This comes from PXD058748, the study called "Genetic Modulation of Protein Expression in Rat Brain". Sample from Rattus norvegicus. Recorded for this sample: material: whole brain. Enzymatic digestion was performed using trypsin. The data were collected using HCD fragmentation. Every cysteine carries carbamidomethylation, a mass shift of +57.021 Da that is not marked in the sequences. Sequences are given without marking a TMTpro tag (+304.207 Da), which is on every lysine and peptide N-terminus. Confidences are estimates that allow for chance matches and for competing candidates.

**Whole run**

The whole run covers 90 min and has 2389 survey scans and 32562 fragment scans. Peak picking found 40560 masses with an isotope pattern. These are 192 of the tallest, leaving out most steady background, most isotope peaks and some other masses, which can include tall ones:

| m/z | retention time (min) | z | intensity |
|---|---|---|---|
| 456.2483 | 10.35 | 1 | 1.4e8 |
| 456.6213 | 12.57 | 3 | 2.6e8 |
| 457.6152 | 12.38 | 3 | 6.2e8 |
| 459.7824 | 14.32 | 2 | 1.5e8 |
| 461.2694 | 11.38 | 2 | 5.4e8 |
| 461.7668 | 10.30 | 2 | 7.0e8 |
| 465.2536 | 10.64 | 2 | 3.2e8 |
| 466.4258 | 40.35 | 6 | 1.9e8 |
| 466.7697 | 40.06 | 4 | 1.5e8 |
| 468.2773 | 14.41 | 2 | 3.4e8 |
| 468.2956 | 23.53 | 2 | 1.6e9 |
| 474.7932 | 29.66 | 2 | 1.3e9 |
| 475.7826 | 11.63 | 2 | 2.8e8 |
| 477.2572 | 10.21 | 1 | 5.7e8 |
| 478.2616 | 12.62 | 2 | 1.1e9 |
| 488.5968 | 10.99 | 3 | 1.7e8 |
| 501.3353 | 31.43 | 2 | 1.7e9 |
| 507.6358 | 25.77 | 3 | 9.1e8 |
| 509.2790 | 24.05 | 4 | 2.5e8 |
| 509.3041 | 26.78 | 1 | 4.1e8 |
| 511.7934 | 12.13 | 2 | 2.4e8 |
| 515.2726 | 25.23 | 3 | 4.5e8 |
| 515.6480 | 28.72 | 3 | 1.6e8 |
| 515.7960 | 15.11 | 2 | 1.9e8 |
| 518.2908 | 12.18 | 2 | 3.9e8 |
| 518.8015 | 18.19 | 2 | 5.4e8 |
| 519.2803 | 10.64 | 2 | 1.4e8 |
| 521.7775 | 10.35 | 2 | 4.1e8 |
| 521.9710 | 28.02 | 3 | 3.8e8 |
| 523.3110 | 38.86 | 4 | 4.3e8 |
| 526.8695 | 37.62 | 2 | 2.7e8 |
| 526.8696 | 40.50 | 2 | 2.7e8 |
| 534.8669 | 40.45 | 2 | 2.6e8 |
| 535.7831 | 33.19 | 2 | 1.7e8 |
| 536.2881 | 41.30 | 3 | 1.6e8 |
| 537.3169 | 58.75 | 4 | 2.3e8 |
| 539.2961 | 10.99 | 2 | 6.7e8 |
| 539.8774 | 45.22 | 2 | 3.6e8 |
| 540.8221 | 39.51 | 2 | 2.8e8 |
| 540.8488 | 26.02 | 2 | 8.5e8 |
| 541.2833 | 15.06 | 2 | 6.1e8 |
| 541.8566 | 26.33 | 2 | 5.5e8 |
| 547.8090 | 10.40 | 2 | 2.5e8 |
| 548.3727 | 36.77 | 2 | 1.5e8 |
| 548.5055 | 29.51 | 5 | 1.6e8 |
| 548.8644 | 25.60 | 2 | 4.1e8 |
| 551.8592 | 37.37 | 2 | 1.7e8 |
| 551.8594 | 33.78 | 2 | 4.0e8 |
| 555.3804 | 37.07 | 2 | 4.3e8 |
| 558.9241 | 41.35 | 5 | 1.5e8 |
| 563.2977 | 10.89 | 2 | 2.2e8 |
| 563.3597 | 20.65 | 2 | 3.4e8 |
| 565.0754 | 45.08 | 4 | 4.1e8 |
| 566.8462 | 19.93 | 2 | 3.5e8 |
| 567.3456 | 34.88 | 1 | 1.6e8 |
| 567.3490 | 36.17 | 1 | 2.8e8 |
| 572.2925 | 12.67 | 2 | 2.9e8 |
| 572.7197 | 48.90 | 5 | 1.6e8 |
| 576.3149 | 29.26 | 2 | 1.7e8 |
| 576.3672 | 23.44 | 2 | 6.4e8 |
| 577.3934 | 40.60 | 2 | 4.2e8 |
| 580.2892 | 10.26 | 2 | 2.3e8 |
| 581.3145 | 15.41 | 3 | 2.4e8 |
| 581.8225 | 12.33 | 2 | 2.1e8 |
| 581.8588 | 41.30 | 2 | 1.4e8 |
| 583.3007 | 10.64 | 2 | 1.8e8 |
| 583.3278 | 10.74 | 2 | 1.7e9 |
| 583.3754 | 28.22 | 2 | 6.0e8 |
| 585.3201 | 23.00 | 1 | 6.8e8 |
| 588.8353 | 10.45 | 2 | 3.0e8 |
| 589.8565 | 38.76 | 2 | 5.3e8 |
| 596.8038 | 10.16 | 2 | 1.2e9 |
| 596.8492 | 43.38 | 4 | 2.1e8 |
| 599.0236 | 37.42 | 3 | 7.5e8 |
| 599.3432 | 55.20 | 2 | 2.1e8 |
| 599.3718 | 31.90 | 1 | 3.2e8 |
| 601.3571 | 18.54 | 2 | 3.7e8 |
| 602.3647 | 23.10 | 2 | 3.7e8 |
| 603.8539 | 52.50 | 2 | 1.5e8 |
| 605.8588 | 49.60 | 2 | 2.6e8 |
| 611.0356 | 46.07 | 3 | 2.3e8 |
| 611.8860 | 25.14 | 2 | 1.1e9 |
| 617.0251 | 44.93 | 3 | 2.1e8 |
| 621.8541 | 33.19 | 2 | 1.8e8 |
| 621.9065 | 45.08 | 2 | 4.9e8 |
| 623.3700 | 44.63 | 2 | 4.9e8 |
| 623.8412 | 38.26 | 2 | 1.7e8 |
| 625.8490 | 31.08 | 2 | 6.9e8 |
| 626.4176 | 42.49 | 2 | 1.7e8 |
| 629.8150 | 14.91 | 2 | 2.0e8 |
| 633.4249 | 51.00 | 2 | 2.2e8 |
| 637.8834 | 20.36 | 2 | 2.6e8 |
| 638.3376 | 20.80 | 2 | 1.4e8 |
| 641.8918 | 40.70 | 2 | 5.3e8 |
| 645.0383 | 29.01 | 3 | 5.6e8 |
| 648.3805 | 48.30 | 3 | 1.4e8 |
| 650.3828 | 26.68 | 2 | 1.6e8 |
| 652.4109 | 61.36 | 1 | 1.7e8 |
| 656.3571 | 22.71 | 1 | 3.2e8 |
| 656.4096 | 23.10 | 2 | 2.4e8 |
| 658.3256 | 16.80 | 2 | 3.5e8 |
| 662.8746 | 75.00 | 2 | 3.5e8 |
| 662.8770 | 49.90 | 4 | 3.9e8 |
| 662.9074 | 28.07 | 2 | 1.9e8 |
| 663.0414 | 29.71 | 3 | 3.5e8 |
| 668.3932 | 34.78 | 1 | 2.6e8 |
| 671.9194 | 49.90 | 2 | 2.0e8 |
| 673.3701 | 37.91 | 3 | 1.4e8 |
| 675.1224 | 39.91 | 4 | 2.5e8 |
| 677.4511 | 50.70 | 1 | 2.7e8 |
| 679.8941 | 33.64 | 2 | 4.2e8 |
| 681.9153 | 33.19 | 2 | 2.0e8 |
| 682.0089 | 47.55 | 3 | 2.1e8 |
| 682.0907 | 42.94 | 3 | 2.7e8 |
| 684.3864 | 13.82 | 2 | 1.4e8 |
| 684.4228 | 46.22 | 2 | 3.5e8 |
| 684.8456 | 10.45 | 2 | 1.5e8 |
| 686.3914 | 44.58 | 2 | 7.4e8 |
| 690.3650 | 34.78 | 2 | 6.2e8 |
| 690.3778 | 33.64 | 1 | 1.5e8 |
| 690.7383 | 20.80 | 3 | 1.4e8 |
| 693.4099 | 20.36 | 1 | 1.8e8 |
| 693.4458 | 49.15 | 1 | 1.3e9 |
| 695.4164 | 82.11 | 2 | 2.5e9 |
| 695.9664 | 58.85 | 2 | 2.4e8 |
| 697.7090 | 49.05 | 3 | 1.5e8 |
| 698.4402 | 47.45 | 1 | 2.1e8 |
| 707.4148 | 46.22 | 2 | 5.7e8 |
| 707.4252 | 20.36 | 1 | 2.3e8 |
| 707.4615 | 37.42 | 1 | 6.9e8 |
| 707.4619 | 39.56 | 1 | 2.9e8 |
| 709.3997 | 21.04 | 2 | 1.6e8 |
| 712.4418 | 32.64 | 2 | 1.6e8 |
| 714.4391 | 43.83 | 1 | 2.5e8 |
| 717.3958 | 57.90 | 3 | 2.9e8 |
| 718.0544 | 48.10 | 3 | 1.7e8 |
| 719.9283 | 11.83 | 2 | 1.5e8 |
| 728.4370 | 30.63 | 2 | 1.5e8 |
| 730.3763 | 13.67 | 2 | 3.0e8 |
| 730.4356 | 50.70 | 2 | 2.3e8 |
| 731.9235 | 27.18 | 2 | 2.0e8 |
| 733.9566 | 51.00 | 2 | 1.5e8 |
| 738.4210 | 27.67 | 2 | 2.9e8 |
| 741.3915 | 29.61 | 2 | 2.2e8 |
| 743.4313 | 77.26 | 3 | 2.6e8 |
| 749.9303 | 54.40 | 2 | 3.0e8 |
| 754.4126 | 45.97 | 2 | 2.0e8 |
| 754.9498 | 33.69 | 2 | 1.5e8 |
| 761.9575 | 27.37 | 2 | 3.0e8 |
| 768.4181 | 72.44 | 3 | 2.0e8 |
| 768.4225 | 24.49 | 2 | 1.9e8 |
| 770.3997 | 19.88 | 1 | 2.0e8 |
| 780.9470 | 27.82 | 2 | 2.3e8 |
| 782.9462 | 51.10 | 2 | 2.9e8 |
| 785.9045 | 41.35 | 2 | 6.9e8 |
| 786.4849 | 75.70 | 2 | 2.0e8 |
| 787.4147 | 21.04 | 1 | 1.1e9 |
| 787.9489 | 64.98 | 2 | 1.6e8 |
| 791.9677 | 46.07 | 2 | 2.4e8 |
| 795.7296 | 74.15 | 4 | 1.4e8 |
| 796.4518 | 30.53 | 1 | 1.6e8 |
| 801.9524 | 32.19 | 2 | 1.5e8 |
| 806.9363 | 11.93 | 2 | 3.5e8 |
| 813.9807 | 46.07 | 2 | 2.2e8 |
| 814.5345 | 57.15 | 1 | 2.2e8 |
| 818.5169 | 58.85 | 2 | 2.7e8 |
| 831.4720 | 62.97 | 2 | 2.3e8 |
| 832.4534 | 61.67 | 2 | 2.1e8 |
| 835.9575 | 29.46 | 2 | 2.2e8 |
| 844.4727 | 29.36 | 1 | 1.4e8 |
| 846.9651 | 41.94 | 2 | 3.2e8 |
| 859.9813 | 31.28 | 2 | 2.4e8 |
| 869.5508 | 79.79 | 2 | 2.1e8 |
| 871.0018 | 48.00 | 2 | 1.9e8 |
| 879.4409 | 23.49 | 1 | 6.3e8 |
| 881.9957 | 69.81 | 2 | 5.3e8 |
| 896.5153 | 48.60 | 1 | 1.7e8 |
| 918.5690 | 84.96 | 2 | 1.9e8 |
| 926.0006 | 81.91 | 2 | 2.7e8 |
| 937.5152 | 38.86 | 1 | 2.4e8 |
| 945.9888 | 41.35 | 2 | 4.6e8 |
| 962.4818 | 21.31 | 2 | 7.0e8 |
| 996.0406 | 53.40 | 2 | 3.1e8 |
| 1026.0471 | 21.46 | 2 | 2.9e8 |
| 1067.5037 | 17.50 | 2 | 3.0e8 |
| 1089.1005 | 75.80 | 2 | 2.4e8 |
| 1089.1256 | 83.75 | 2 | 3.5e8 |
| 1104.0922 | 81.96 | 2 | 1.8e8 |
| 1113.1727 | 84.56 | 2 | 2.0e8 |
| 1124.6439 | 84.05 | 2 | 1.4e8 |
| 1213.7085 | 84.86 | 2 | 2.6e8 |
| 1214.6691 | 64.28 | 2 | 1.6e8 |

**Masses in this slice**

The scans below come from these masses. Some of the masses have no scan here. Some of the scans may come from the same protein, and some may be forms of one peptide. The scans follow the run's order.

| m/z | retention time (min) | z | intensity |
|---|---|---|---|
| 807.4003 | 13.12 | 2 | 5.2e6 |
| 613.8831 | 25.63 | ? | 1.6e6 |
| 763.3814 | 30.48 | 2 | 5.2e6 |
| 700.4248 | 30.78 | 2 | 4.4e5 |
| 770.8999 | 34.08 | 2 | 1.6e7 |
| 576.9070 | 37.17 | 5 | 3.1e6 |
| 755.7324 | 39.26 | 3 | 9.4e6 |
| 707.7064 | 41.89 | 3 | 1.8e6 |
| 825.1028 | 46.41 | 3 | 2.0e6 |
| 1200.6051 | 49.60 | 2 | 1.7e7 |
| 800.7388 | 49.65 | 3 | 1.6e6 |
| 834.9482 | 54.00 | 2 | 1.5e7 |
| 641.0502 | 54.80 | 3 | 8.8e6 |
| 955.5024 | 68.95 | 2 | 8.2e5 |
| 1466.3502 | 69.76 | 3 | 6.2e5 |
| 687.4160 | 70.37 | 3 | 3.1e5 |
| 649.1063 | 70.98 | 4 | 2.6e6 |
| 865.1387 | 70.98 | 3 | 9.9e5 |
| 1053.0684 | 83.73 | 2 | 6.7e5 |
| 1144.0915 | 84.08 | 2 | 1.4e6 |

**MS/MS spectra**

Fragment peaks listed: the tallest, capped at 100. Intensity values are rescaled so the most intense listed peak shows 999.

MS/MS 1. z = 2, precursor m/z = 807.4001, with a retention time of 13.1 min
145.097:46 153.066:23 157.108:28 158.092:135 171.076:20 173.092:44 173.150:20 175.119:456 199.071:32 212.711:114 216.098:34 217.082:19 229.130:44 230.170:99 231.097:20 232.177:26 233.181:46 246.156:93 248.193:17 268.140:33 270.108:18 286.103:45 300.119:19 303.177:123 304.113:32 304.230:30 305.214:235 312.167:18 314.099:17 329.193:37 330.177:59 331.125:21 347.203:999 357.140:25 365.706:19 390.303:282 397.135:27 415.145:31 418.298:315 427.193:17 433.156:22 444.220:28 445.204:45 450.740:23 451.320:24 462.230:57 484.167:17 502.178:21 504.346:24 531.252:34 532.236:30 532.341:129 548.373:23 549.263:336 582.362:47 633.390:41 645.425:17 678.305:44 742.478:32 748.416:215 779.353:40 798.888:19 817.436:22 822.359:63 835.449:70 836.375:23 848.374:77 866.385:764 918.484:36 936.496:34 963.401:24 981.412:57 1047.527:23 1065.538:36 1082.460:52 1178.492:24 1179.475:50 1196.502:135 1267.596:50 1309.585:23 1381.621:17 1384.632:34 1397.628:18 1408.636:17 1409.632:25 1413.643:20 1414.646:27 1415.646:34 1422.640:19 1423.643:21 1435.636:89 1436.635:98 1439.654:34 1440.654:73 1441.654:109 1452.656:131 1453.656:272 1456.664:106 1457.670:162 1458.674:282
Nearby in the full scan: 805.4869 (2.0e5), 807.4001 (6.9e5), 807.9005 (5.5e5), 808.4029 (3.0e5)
Sequence: INTDSTESDTAR
Estimated confidence: high, 99%
From: Cytosolic carboxypeptidase 1 (Agtpbp1, A6KAI4)
Peak assignments: y1 (175.119); y2 (246.156); y3 (347.203); y4 (462.230); y5 (549.263); y6 (678.305); y7 (779.353); y8 (866.385); y9 (981.412); y10 (1082.460); y11 (1196.502); b1 (418.298); b2 (532.341); b3 (633.390); b4 (748.416); b5 (835.449); b6 (936.496); b7 (1065.538); b9 (1267.596); y1-18 (157.108); y1-17 (158.092); y2-17 (229.130); y3-18 (329.193); y3-17 (330.177); y4-18 (444.220); y4-17 (445.204); y5-18 (531.252); y5-17 (532.236); y8-18 (848.374); y9-18 (963.401); y11-18 (1178.492); y11-17 (1179.475); b5-18 (817.436); b6-18 (918.484); b7-18 (1047.527); a1 (390.303); a2 (504.346); precursor-17^2 (798.888); int TA-28 (145.097); int TA (173.092); int TD-18 (199.071); int NT (216.098); int TD (217.082); int TE (231.097); int TDS-18 (286.103); int TDS (304.113); int NTD (331.125); int DSTE (433.156); whole tag (305.214)

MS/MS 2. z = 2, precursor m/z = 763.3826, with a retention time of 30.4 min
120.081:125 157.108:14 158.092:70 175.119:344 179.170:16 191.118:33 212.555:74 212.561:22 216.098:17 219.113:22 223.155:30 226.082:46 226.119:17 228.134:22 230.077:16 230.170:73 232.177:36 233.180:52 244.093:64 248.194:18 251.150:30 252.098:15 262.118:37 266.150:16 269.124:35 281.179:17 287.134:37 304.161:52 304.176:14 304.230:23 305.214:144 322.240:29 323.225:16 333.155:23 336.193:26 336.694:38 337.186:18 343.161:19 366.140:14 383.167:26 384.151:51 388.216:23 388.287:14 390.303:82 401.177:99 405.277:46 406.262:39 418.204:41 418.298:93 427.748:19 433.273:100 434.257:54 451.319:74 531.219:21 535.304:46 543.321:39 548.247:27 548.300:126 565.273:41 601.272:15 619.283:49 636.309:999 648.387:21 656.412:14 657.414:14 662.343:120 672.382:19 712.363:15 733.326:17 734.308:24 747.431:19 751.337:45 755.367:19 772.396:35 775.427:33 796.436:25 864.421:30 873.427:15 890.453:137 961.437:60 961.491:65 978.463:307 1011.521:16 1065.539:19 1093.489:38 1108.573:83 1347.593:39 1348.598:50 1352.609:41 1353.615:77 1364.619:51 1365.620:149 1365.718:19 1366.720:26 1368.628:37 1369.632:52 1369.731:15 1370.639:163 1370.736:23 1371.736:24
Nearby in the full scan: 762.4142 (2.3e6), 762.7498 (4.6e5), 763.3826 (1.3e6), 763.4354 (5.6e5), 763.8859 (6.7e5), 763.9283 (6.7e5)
Sequence: QDNLDAFNER
Estimated confidence: high, 99%
From: Striatin-interacting protein 1 (Strip1, G3V8E2)
Peak assignments: y1 (175.119); y2 (304.161); y3 (418.204); y4 (565.273); y5 (636.309); y6 (751.337); y7 (864.421); y8 (978.463); y9 (1093.489); b1 (433.273); b2 (548.300); b3 (662.343); b4 (775.427); b5 (890.453); b6 (961.491); y1-18 (157.108); y1-17 (158.092); y2-17 (287.134); y3-17 (401.177); y4-17 (548.247); y5-17 (619.283); y6-18 (733.326); y6-17 (734.308); y8-17 (961.437); b5-17 (873.427); a1 (405.277); a4 (747.431); int AF-28 (191.118); int NE-28 (216.098); int AF (219.113); int NE-18 (226.082); int NL (228.134); int DN (230.077); int NE (244.093); int FN (262.118); int AFN (333.155); int DNL (343.161); immonium F (120.081); whole tag (305.214)

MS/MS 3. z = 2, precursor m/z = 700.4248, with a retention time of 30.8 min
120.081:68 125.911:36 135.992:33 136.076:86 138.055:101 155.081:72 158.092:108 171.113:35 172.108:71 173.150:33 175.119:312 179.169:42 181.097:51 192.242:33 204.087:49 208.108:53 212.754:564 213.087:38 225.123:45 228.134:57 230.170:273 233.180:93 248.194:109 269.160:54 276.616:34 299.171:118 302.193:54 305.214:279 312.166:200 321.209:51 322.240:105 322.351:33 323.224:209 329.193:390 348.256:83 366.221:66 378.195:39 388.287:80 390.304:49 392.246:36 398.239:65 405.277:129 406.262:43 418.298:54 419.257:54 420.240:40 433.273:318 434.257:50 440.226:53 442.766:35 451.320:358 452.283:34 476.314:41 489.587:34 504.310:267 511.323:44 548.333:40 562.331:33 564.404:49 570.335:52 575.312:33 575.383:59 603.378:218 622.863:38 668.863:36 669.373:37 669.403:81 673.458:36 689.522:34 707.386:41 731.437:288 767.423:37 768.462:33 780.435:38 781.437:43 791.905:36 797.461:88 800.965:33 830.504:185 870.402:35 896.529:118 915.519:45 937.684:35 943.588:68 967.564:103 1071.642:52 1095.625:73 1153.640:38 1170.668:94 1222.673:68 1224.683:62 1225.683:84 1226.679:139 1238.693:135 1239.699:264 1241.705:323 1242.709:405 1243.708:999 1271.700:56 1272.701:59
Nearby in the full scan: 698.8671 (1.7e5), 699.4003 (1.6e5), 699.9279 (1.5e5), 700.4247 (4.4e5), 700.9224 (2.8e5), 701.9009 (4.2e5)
Sequence: QAVQVLQPGR
Estimated confidence: fairly high, 90%
From: FHF complex subunit HOOK-interacting protein 1B (Fhip1b, Q66H54)
Peak assignments: y1 (175.119); y3 (329.193); y5 (570.335); y6 (669.403); y7 (797.461); y8 (896.529); y9 (967.564); b1 (433.273); b2 (504.310); b3 (603.378); b4 (731.437); b5 (830.504); b6 (943.588); b7 (1071.642); y1-17 (158.092); y3-17 (312.166); y4-17 (440.226); y7-17 (780.435); a1 (405.277); a2 (476.314); a3 (575.383); int AVQ (299.171); int AVQV (398.239); whole tag (305.214)

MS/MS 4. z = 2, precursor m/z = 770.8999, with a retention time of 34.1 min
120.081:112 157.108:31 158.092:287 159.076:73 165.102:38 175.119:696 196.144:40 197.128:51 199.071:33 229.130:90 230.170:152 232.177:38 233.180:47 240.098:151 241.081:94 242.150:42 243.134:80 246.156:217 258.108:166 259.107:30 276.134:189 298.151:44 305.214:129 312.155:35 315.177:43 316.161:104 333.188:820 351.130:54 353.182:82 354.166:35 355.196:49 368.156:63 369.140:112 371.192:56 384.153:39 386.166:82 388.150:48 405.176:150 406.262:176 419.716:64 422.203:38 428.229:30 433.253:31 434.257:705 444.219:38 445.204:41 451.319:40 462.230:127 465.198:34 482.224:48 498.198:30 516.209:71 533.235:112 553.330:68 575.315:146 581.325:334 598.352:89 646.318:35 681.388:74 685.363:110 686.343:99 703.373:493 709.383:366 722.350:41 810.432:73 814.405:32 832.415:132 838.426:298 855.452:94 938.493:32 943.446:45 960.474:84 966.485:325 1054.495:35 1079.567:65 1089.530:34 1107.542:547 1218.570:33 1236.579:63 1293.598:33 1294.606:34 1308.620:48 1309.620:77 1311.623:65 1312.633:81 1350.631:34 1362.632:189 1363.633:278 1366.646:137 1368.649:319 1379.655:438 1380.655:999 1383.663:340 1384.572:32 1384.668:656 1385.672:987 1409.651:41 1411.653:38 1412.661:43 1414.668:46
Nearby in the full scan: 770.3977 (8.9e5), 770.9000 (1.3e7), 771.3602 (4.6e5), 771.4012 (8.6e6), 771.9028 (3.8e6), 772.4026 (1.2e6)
Sequence: EFQEQLESAR
Estimated confidence: high, 99%
From: Methylcrotonoyl-CoA carboxylase subunit alpha, mitochondrial (Mccc1, Q5I0C3)
Peak assignments: y1 (175.119); y2 (246.156); y3 (333.188); y4 (462.230); y5 (575.315); y6 (703.373); y7 (832.415); y8 (960.474); y9 (1107.542); b1 (434.257); b2 (581.325); b3 (709.383); b4 (838.426); b5 (966.485); b6 (1079.567); y1-18 (157.108); y1-17 (158.092); y2-17 (229.130); y3-18 (315.177); y3-17 (316.161); y4-18 (444.219); y4-17 (445.204); y6-18 (685.363); y6-17 (686.343); y7-18 (814.405); y8-17 (943.446); y9-18 (1089.530); a1 (406.262); a2 (553.330); a3 (681.388); a4 (810.432); a5 (938.493); int SA (159.076); int QE-18 (240.098); int QL (242.150); int LE (243.134); int QE (258.108); int FQ (276.134); int EQL-18 (353.182); int QEQ-18 (368.156); int EQL (371.192); int QEQ (386.166); int FQE (405.176); int FQEQ (533.235); immonium F (120.081); whole tag (305.214)

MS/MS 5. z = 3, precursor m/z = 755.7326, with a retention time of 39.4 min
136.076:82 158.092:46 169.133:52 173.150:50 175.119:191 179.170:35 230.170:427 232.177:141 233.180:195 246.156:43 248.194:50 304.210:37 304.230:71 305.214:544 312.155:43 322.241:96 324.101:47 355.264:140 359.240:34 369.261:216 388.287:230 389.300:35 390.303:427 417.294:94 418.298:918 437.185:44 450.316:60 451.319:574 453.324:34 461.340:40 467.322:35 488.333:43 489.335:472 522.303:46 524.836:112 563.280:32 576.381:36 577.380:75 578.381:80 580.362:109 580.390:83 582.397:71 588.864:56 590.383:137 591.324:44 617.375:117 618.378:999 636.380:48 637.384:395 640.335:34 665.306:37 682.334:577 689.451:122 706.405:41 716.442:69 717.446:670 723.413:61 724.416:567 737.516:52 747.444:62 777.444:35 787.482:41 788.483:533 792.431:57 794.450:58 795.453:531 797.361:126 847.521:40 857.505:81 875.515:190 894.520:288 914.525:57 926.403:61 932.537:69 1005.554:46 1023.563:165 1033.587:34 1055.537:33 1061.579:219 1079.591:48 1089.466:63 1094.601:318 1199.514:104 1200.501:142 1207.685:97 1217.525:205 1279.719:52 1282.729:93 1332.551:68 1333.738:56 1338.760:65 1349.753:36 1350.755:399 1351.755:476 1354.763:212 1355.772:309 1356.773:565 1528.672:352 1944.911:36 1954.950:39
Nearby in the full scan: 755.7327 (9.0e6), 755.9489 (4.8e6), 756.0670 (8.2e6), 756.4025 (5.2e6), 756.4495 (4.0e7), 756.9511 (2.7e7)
Sequence: KPVDQYEDCYLAR
Estimated confidence: high, 99%
From: Serotransferrin (Tf, P12346)
Peak assignments: y1 (175.119); y2 (246.156); y3 (359.240); y4 (522.303); y5 (682.334); y6 (797.361); y7 (926.403); y8 (1089.466); y9 (1217.525); y10 (1332.551); y12 (1528.672); b1 (737.516); b1^2 (369.261); b3^2 (467.322); b4^2 (524.836); b5^2 (588.864); b8^2 (792.431); y1-17 (158.092); y5-17 (665.306); y9-18 (1199.514); y9-17 (1200.501); immonium Y (136.076); whole tag (305.214)

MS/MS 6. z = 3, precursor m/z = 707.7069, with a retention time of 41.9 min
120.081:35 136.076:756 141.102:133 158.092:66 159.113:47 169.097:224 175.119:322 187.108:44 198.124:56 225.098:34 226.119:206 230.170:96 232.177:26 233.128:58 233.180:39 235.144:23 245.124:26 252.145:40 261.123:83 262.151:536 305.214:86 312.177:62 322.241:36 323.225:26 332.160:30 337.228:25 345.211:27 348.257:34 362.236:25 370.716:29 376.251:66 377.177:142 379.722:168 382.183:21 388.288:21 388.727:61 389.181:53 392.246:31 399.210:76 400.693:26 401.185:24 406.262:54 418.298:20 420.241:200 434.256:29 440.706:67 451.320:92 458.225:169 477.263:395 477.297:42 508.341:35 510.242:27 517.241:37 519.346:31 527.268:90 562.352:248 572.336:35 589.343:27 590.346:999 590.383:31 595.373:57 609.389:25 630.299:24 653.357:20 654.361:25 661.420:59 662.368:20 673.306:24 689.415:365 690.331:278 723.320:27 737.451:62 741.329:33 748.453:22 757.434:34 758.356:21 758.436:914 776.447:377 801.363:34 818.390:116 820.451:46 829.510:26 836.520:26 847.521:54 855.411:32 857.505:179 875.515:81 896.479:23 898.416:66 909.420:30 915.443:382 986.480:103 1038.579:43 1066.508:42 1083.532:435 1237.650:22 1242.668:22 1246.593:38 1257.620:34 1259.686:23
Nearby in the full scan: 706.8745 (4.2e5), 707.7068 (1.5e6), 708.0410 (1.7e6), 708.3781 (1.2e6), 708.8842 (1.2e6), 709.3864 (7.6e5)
Sequence: DGLVSVYPAPQYQSHR
Estimated confidence: high, 99%
From: Synapse differentiation-inducing gene protein 1 (Syndig1, Q58DZ9)
Peak assignments: y1 (175.119); y2 (312.177); y3 (399.210); y4 (527.268); y5 (690.331); y6 (818.390); y7 (915.443); y7^2 (458.225); y8 (986.480); y9 (1083.532); y10 (1246.593); b1 (420.241); b2 (477.263); b3 (590.346); b4 (689.415); b5 (776.447); b6 (875.515); b7 (1038.579); y1-17 (158.092); y3-17 (382.183); y4-17 (510.242); y5-17 (673.306); y6-17 (801.363); y6-18^2 (400.693); y6-17^2 (401.185); y7-17 (898.416); y9-17 (1066.508); b3-18 (572.336); b5-18 (758.436); b6-18 (857.505); a1 (392.246); a3 (562.352); a4 (661.420); a5 (748.453); a6 (847.521); int PA-28 (141.102); int VS-28 (159.113); int PA (169.097); int VS (187.108); int PQ-28 (198.124); int SH (225.098); int PQ (226.119); int YP-28 (233.128); int YP (261.123); int YPA (332.160); int PQY (389.181); int PQYQ (517.241); int PQYQSH (741.329); immonium Y (136.076); whole tag (305.214)

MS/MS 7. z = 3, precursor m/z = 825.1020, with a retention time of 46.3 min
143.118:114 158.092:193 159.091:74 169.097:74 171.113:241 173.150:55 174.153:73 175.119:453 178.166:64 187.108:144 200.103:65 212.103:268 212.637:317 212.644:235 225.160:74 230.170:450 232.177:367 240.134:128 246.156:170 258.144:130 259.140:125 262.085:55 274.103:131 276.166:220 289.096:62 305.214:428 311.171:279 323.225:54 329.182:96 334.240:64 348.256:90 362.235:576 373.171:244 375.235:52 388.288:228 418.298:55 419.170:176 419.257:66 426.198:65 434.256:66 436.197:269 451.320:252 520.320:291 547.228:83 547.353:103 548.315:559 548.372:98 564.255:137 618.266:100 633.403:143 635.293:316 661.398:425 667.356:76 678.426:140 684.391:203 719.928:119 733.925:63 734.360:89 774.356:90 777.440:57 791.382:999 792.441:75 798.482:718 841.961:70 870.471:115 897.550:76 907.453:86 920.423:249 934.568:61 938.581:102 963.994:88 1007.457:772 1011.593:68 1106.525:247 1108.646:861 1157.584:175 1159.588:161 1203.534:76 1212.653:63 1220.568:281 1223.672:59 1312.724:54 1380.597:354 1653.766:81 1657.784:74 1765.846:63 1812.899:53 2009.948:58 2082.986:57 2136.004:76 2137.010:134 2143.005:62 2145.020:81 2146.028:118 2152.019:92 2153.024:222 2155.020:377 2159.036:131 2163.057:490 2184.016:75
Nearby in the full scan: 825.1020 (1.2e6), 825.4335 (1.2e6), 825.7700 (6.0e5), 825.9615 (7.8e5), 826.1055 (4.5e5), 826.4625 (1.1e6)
Sequence: GWLKCNVSEGVAQCTR
Estimated confidence: high, 99%
From: Triosephosphate isomerase (Tpi1, P48500)
Peak assignments: y1 (175.119); y2 (276.166); y3 (436.197); y4 (564.255); y5 (635.293); y6 (734.360); y7 (791.382); y8 (920.423); y9 (1007.457); y10 (1106.525); y11 (1220.568); y12 (1380.597); y13 (1812.899); b1 (362.235); b2 (548.315); b3 (661.398); b4^2 (547.353); b6^2 (684.391); b7^2 (733.925); b8^2 (777.440); b9^2 (841.961); b10^2 (870.471); y1-17 (158.092); y2-17 (259.140); y3-17 (419.170); y4-17 (547.228); y5-17 (618.266); y7-17 (774.356); y11-17 (1203.534); a1 (334.240); a2 (520.320); a3 (633.403); int VA-28 (143.118); int VS-18 (169.097); int VA (171.113); int VS (187.108); int AQ (200.103); int CT (262.085); int SEG (274.103); int QC (289.096); int VSEG (373.171); immonium W (159.091); whole tag (305.214)

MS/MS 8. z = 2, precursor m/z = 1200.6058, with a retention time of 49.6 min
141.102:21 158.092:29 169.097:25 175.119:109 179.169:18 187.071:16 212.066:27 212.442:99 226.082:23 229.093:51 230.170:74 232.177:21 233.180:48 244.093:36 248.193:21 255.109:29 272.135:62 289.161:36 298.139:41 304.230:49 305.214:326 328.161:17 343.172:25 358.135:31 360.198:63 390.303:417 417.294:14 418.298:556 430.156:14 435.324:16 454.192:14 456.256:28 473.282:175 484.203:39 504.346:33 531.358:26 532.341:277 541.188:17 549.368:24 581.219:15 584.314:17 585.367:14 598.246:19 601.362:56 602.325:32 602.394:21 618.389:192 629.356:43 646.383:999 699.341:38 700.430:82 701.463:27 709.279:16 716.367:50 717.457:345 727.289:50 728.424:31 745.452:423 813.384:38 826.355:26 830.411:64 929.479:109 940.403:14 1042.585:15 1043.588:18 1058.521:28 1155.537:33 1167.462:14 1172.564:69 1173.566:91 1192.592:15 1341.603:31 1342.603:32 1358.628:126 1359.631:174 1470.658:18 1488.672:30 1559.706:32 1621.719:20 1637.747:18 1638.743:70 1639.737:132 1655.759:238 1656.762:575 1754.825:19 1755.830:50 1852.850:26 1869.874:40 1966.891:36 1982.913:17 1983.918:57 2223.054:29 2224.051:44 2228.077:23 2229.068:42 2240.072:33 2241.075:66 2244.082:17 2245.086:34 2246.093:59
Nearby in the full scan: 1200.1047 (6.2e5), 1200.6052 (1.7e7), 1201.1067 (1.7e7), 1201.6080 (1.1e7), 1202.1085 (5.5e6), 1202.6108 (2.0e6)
Sequence: INNVPAEGENEVNNELANR
Estimated confidence: high, 99%
From: Fam49b protein (Cyrib, B2GUZ9)
Peak assignments: y1 (175.119); y2 (289.161); y3 (360.198); y4 (473.282); y5 (602.325); y6 (716.367); y7 (830.411); y8 (929.479); y9 (1058.521); y10 (1172.564); y12 (1358.628); y15 (1655.759); y16 (1754.825); y18 (1982.913); b1 (418.298); b2 (532.341); b3 (646.383); b4 (745.452); b7 (1042.585); y1-17 (158.092); y2-17 (272.135); y3-17 (343.172); y4-17 (456.256); y5-18 (584.314); y6-17 (699.341); y7-17 (813.384); y10-17 (1155.537); y12-17 (1341.603); y15-18 (1637.747); y15-17 (1638.743); b3-17 (629.356); b4-17 (728.424); a1 (390.303); a2 (504.346); a3 (618.389); a4 (717.457); int PA-28 (141.102); int PA (169.097); int EG (187.071); int EN-18 (226.082); int NN (229.093); int EN (244.093); int PAE (298.139); int NNV (328.161); int NNE (358.135); int EGEN (430.156); int PAEGE (484.203); int PAEGEN (598.246); whole tag (305.214); b7 isotope (1043.588); y10 isotope (1173.566); y12-17 isotope (1342.603); y12 isotope (1359.631); y15-17 isotope (1639.737)

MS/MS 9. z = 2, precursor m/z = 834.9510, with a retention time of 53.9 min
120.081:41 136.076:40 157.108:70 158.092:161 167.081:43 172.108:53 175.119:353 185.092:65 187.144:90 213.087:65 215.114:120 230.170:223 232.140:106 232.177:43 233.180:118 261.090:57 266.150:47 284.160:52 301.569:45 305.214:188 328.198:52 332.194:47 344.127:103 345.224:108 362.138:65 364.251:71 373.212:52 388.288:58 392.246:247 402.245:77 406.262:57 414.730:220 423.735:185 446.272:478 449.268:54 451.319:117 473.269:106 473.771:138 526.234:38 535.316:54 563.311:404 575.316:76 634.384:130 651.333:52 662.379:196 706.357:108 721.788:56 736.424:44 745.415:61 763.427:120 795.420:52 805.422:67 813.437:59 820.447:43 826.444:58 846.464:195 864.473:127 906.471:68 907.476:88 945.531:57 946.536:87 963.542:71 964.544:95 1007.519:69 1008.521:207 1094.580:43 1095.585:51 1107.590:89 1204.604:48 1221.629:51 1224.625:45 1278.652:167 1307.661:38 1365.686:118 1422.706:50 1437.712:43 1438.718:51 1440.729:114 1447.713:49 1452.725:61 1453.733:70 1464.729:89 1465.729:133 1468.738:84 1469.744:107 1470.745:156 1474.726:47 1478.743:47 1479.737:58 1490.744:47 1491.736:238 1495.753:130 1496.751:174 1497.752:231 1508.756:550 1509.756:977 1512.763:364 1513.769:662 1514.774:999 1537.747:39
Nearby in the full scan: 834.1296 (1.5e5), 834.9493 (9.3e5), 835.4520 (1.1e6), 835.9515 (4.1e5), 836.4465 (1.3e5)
Sequence: SGNVTTVMETIGR
Estimated confidence: high, 99%
From: Complex I assembly factor ACAD9, mitochondrial (Acad9, B1WC61)
Peak assignments: y1 (175.119); y2 (232.140); y3 (345.224); y4 (446.272); y5 (575.316); y6 (706.357); y7 (805.422); y8 (906.471); y9 (1007.519); b1 (392.246); b2 (449.268); b3 (563.311); b4 (662.379); b5 (763.427); b6 (864.473); b7 (963.542); b8 (1094.580); y1-18 (157.108); y1-17 (158.092); y2-17 (215.114); y3-17 (328.198); b5-18 (745.415); b6-18 (846.464); b7-18 (945.531); a1 (364.251); a3 (535.316); a4 (634.384); int MET-18 (344.127); int MET (362.138); whole tag (305.214); b8 isotope (1095.585)

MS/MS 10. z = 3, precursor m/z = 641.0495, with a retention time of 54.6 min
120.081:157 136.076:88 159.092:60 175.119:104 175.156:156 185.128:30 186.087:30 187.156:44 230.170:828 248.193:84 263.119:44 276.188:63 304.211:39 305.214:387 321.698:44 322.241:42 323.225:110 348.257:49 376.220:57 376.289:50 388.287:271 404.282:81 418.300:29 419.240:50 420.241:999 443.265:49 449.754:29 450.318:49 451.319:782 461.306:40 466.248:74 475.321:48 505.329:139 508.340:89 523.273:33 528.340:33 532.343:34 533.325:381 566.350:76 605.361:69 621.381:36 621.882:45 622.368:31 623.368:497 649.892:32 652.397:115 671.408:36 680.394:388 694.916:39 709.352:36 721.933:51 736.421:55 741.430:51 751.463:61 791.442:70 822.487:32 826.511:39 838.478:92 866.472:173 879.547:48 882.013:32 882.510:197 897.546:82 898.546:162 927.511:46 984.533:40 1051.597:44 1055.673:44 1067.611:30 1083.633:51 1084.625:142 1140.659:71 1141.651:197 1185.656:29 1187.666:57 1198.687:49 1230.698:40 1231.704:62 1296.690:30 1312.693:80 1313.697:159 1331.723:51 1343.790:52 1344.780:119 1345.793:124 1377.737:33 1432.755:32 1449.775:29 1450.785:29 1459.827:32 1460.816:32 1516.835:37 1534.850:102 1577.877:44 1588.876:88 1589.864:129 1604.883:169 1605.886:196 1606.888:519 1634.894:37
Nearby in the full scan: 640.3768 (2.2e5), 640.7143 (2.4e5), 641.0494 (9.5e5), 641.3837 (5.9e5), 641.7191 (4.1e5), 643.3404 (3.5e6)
Sequence: DLFWKGDK
Estimated confidence: high, 99%
From: Serotransferrin (Tf, P12346)
Peak assignments: y1 (451.319); y2 (566.350); y3 (623.368); y4 (1055.673); y4^2 (528.340); y5^2 (621.381); y6^2 (694.916); y7^2 (751.463); b1 (420.241); b2 (533.325); b3 (680.394); b4 (866.472); b5^2 (649.892); y3-18 (605.361); a2 (505.329); a3 (652.397); a4 (838.478); int WKGD (791.442); int LFWK (879.547); immonium F (120.081); immonium W (159.092); whole tag (305.214); y5^2 isotope (621.882)

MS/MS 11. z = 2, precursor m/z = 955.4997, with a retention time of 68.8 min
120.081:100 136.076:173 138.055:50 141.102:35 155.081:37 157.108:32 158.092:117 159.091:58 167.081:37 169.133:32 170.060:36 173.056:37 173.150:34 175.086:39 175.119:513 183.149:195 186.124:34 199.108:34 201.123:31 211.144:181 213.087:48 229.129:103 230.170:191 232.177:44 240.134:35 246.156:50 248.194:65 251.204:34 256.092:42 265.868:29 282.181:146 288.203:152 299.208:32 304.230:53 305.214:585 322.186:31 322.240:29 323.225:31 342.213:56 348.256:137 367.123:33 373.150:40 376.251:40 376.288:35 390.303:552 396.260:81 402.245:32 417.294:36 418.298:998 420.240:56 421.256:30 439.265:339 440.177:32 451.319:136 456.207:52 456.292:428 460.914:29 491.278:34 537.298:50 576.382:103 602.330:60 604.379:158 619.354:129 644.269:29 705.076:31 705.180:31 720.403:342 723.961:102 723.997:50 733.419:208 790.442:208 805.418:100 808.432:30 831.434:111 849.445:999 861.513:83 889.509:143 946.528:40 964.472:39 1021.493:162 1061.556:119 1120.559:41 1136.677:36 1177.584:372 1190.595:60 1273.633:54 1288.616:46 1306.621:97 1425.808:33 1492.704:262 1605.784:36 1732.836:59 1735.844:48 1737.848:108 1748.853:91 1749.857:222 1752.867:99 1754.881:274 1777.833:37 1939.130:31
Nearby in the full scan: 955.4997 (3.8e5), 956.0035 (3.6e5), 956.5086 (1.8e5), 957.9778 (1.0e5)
Sequence: LWEGVGDETYPLAR
Estimated confidence: high, 99%
From: Diacylglycerol kinase (Dgke, A0A096UWG9)
Peak assignments: y1 (175.119); y2 (246.156); y4 (456.292); y5 (619.354); y6 (720.403); y7 (849.445); y8 (964.472); y9 (1021.493); y10 (1120.559); y11 (1177.584); y12 (1306.621); y13 (1492.704); b1 (418.298); b2 (604.379); b3 (733.419); b4 (790.442); b5 (889.509); b6 (946.528); b7 (1061.556); b8 (1190.595); y1-18 (157.108); y1-17 (158.092); y2-17 (229.129); y3-17 (342.213); y4-17 (439.265); y5-17 (602.330); y7-18 (831.434); y12-18 (1288.616); b9-18 (1273.633); a1 (390.303); a2 (576.382); a5 (861.513); int GD (173.056); int PL-28 (183.149); int PL (211.144); int PLA (282.181); int WEG (373.150); immonium Y (136.076); immonium W (159.091); whole tag (305.214)

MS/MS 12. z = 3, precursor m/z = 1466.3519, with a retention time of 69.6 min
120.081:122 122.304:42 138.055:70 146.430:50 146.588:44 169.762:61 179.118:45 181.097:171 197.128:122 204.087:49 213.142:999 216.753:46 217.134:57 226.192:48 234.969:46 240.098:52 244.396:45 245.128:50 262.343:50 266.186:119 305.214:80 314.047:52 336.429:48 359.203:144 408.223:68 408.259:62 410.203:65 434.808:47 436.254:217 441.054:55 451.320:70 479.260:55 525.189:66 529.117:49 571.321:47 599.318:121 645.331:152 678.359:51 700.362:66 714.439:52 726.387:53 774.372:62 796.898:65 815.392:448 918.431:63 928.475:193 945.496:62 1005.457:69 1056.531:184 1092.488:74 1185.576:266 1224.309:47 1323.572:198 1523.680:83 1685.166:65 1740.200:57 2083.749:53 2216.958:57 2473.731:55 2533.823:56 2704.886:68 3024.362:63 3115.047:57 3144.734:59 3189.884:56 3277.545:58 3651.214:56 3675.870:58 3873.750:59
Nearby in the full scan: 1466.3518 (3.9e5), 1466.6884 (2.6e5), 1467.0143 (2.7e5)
Sequence: MYTDIQEPM(+15.99)LNAAQEQFGGNPFATVGSSSSSGEGTQPSR
Estimated confidence: fairly high, 90%
From: Ubiquilin 2 (Ubqln2, D4AA63)
Peak assignments: y3 (359.203); y6 (645.331); y7 (774.372); y9 (918.431); y10 (1005.457); y11 (1092.488); y14 (1323.572); y16 (1523.680); b1 (436.254); b2 (599.318); b3 (700.362); b4 (815.392); b5 (928.475); b6 (1056.531); b7 (1185.576); a1 (408.259); a2 (571.321); immonium F (120.081); whole tag (305.214)

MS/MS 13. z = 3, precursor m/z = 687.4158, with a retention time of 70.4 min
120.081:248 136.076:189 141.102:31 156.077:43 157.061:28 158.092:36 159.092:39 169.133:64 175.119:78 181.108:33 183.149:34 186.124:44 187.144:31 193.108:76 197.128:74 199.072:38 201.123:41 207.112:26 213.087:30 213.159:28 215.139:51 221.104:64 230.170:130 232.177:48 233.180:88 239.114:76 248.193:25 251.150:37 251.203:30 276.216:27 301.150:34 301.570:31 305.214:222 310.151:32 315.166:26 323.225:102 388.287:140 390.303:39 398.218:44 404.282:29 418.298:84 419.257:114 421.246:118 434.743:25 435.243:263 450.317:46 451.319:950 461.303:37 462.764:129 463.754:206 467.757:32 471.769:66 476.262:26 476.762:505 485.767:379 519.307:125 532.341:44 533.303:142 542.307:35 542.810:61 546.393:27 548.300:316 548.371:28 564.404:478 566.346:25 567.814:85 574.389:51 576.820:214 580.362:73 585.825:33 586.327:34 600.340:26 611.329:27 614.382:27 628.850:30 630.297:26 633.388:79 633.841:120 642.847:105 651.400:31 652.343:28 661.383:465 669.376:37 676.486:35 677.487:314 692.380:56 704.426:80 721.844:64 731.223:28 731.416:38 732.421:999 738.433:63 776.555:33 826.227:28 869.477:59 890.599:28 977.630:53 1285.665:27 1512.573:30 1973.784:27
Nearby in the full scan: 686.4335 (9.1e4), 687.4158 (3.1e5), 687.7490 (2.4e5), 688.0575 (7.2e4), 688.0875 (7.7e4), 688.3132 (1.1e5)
Sequence: NELAHTLSNVILK
Estimated confidence: high, 99%
From: A-kinase anchor protein SPHKAP (Sphkap, P0C6C0)
Peak assignments: y1 (451.319); y2 (564.404); y3 (677.487); y4 (776.555); y5 (890.599); y6 (977.630); b1 (419.257); b2 (548.300); b3 (661.383); b4 (732.421); b5 (869.477); b5^2 (435.243); b6^2 (485.767); b7^2 (542.307); b8^2 (585.825); b9^2 (642.847); b10^2 (692.380); y2-18 (546.393); b6-18^2 (476.762); b7-18^2 (533.303); b8-18^2 (576.820); b9-18^2 (633.841); a3 (633.388); a4 (704.426); int TL-28 (187.144); int TL-18 (197.128); int LS (201.123); int VI (213.159); int TL (215.139); int HT-18 (221.104); int HT (239.114); int SNV (301.150); int AHT (310.151); int LSN (315.166); whole tag (305.214); b8^2 isotope (586.327)

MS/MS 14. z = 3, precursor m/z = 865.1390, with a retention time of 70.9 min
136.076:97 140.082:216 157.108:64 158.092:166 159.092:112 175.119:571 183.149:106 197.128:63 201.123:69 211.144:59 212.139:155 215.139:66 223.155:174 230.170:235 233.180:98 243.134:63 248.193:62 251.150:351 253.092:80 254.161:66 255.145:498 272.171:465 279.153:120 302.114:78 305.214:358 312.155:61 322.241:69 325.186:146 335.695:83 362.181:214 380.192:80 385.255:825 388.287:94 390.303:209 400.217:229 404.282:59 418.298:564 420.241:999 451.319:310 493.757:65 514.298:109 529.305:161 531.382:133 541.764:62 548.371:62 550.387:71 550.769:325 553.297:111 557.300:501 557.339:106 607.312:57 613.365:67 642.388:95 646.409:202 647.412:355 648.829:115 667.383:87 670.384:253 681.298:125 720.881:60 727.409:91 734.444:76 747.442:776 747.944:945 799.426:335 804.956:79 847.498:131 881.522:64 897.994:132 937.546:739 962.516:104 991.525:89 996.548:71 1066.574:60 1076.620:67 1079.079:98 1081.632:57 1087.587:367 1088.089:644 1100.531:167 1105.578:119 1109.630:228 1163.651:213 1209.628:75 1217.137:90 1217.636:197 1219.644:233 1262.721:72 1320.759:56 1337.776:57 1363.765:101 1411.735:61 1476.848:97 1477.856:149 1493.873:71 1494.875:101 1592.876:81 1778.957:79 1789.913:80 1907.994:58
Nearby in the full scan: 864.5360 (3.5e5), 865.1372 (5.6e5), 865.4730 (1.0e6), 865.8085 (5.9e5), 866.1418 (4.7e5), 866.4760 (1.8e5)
Sequence: DHLEWDLTVSRPLNVELPR
Estimated confidence: high, 99%
From: Protein-serine O-palmitoleoyltransferase porcupine (Porcn, A0A8I5Y6B0)
Peak assignments: y1 (175.119); y2 (272.171); y3 (385.255); y4 (514.298); y5 (613.365); y6 (727.409); y8 (937.546); y13 (1493.873); y13^2 (747.442); y14^2 (804.956); y15^2 (897.994); y16^2 (962.516); y18^2 (1087.587); b1 (420.241); b2 (557.300); b2^2 (279.153); b3 (670.384); b3^2 (335.695); b4 (799.426); b4^2 (400.217); b6 (1100.531); b6^2 (550.769); b7^2 (607.312); y1-18 (157.108); y1-17 (158.092); y2-18 (254.161); y2-17 (255.145); y9-17 (1076.620); y10-17 (1163.651); y11-17 (1262.721); y12-17 (1363.765); y13-17 (1476.848); y18-17^2 (1079.079); b6-18^2 (541.764); b8-18^2 (648.829); a2 (529.305); a3 (642.388); int PL-28 (183.149); int LT-18 (197.128); int TV (201.123); int PL (211.144); int LT (215.139); int HL-28 (223.155); int LE (243.134); int HL (251.150); int WD (302.114); int PLN (325.186); int HLE-18 (362.181); int HLE (380.192); int PLNVE (553.297); immonium W (159.092); whole tag (305.214); y13^2 isotope (747.944); y18^2 isotope (1088.089); y13-17 isotope (1477.856); y13 isotope (1494.875)

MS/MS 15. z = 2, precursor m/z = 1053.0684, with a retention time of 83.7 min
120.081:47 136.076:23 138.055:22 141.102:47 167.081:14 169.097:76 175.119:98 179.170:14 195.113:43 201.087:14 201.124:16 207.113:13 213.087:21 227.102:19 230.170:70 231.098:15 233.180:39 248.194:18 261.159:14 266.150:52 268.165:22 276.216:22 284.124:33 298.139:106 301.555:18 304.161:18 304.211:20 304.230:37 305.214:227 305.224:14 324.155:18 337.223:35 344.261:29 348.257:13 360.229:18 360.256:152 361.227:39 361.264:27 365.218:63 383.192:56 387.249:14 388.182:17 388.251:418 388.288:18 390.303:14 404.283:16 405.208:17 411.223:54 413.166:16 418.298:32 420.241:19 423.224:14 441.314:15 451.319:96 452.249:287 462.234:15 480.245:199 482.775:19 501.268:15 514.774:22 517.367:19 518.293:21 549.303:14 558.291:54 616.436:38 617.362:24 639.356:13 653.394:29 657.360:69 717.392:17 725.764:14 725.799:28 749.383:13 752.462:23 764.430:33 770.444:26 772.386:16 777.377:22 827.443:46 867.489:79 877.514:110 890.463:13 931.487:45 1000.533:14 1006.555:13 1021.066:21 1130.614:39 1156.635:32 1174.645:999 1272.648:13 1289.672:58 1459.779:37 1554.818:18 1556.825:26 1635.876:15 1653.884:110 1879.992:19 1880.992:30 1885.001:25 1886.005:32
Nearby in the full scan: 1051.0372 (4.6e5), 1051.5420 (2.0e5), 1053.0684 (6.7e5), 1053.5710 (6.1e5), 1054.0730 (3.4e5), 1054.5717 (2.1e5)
Sequence: M(+15.99)PPAVDPAELFVLTER
Estimated confidence: high, 99%
From: Small ribosomal subunit protein mS26 (Mrps26, Q9EPJ3)
Peak assignments: y1 (175.119); y2 (304.161); y3 (405.208); y4 (518.293); y5 (617.362); y6 (764.430); y7 (877.514); y8 (1006.555); y10 (1174.645); y11 (1289.672); y13 (1459.779); y14 (1556.825); y15 (1653.884); y15^2 (827.443); b1 (452.249); b2 (549.303); b4 (717.392); b6 (931.487); y3-17 (388.182); y4-17 (501.268); y10-18 (1156.635); y11-17 (1272.648); y15-18 (1635.876); b4-64 (653.394); b5-64 (752.462); b6-64 (867.489); precursor-64^2 (1021.066); int PA-28 (141.102); int PA (169.097); int PP (195.113); int AE (201.087); int DP (213.087); int TE (231.098); int LF (261.159); int PPA (266.150); int PAV (268.165); int DPA (284.124); int PAE (298.139); int LFV (360.229); int PPAV (365.218); int PAVD (383.192); int PAEL (411.223); int DPAE (413.166); int PPAVD (480.245); int PAELF (558.291); int PAELFV (657.360); immonium F (120.081); whole tag (305.214)

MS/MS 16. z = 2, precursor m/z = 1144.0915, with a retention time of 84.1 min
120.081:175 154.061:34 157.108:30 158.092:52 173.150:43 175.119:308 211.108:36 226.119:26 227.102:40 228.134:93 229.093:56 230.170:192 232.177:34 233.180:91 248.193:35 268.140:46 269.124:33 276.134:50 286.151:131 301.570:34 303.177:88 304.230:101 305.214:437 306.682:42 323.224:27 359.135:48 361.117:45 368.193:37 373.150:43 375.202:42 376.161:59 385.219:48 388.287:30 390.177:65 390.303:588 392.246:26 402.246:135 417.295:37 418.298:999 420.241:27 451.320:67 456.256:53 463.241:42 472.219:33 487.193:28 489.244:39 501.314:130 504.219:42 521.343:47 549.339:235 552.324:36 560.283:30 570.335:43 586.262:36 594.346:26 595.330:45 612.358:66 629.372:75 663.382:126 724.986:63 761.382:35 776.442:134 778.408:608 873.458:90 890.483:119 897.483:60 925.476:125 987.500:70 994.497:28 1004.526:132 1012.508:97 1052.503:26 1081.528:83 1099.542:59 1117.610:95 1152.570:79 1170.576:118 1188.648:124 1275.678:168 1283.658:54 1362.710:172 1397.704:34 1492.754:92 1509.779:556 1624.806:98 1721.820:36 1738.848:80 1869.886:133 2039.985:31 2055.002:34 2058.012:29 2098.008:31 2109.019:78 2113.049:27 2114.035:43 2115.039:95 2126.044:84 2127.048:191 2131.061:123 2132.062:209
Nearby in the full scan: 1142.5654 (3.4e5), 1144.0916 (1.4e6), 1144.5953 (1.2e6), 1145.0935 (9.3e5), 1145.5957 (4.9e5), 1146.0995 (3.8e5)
Sequence: LMNDFSSALNNFQVVQR
Estimated confidence: high, 99%
From: Syntaxin-12 (Stx12, G3V7P1)
Peak assignments: y1 (175.119); y2 (303.177); y3 (402.246); y4 (501.314); y5 (629.372); y6 (776.442); y7 (890.483); y8 (1004.526); y9 (1117.610); y10 (1188.648); y11 (1275.678); y12 (1362.710); y13 (1509.779); y14 (1624.806); y15 (1738.848); y16 (1869.886); b1 (418.298); b2 (549.339); b3 (663.382); b4 (778.408); b5 (925.476); b6 (1012.508); b7 (1099.542); b8 (1170.576); b9 (1283.658); b10 (1397.704); y1-18 (157.108); y1-17 (158.092); y2-17 (286.151); y3-17 (385.219); y7-17 (873.458); y8-17 (987.500); y13-17 (1492.754); y15-17 (1721.820); b4-17 (761.382); b6-18 (994.497); b7-18 (1081.528); b8-18 (1152.570); a1 (390.303); a2 (521.343); a5 (897.483); int LN (228.134); int NN (229.093); int FQ (276.134); int MND (361.117); int FQV (375.202); int NNF (376.161); int NFQ (390.177); int LNNF (489.244); int NNFQ (504.219); immonium F (120.081); whole tag (305.214)

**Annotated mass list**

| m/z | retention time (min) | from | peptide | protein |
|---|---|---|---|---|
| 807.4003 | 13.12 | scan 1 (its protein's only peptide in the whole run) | INTDSTESDTAR | Agtpbp1 (rests on one peptide) |
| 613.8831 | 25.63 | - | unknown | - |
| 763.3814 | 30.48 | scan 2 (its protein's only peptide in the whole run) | QDNLDAFNER | Strip1 (rests on one peptide) |
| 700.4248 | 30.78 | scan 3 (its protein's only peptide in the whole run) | QAVQVLQPGR | Fhip1b (rests on one peptide) |
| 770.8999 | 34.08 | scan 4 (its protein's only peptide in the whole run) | EFQEQLESAR | Mccc1 (rests on one peptide) |
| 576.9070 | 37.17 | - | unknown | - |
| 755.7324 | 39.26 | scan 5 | KPVDQYEDCYLAR | Tf |
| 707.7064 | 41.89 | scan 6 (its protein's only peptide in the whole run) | DGLVSVYPAPQYQSHR | Syndig1 (rests on one peptide) |
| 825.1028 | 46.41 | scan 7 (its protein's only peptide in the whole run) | GWLKCNVSEGVAQCTR | Tpi1 (rests on one peptide) |
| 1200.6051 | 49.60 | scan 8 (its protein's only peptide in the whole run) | INNVPAEGENEVNNELANR | Cyrib (rests on one peptide) |
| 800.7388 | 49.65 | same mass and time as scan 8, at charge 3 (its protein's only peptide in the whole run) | INNVPAEGENEVNNELANR | Cyrib (rests on one peptide) |
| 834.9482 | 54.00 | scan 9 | SGNVTTVMETIGR | Acad9 |
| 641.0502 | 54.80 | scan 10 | DLFWKGDK | Tf |
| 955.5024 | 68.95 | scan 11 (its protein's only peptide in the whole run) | LWEGVGDETYPLAR | Dgke (rests on one peptide) |
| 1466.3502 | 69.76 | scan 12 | MYTDIQEPM(+15.99)LNAAQEQFGGNPFATVGSSSSSGEGTQPSR | Ubqln2 |
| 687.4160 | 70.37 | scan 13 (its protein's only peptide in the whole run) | NELAHTLSNVILK | Sphkap (rests on one peptide) |
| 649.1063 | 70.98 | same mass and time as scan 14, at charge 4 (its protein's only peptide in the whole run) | DHLEWDLTVSRPLNVELPR | Porcn (rests on one peptide) |
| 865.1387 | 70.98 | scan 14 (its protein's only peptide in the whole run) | DHLEWDLTVSRPLNVELPR | Porcn (rests on one peptide) |
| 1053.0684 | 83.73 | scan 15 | M(+15.99)PPAVDPAELFVLTER | Mrps26 |
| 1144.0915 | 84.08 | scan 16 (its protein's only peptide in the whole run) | LMNDFSSALNNFQVVQR | Stx12 (rests on one peptide) |

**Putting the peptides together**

- Scans 5 and 10: 2 peptides of Serotransferrin (Tf, P12346). These scans cover residues 252-264 and 625-632 of its 698 residues.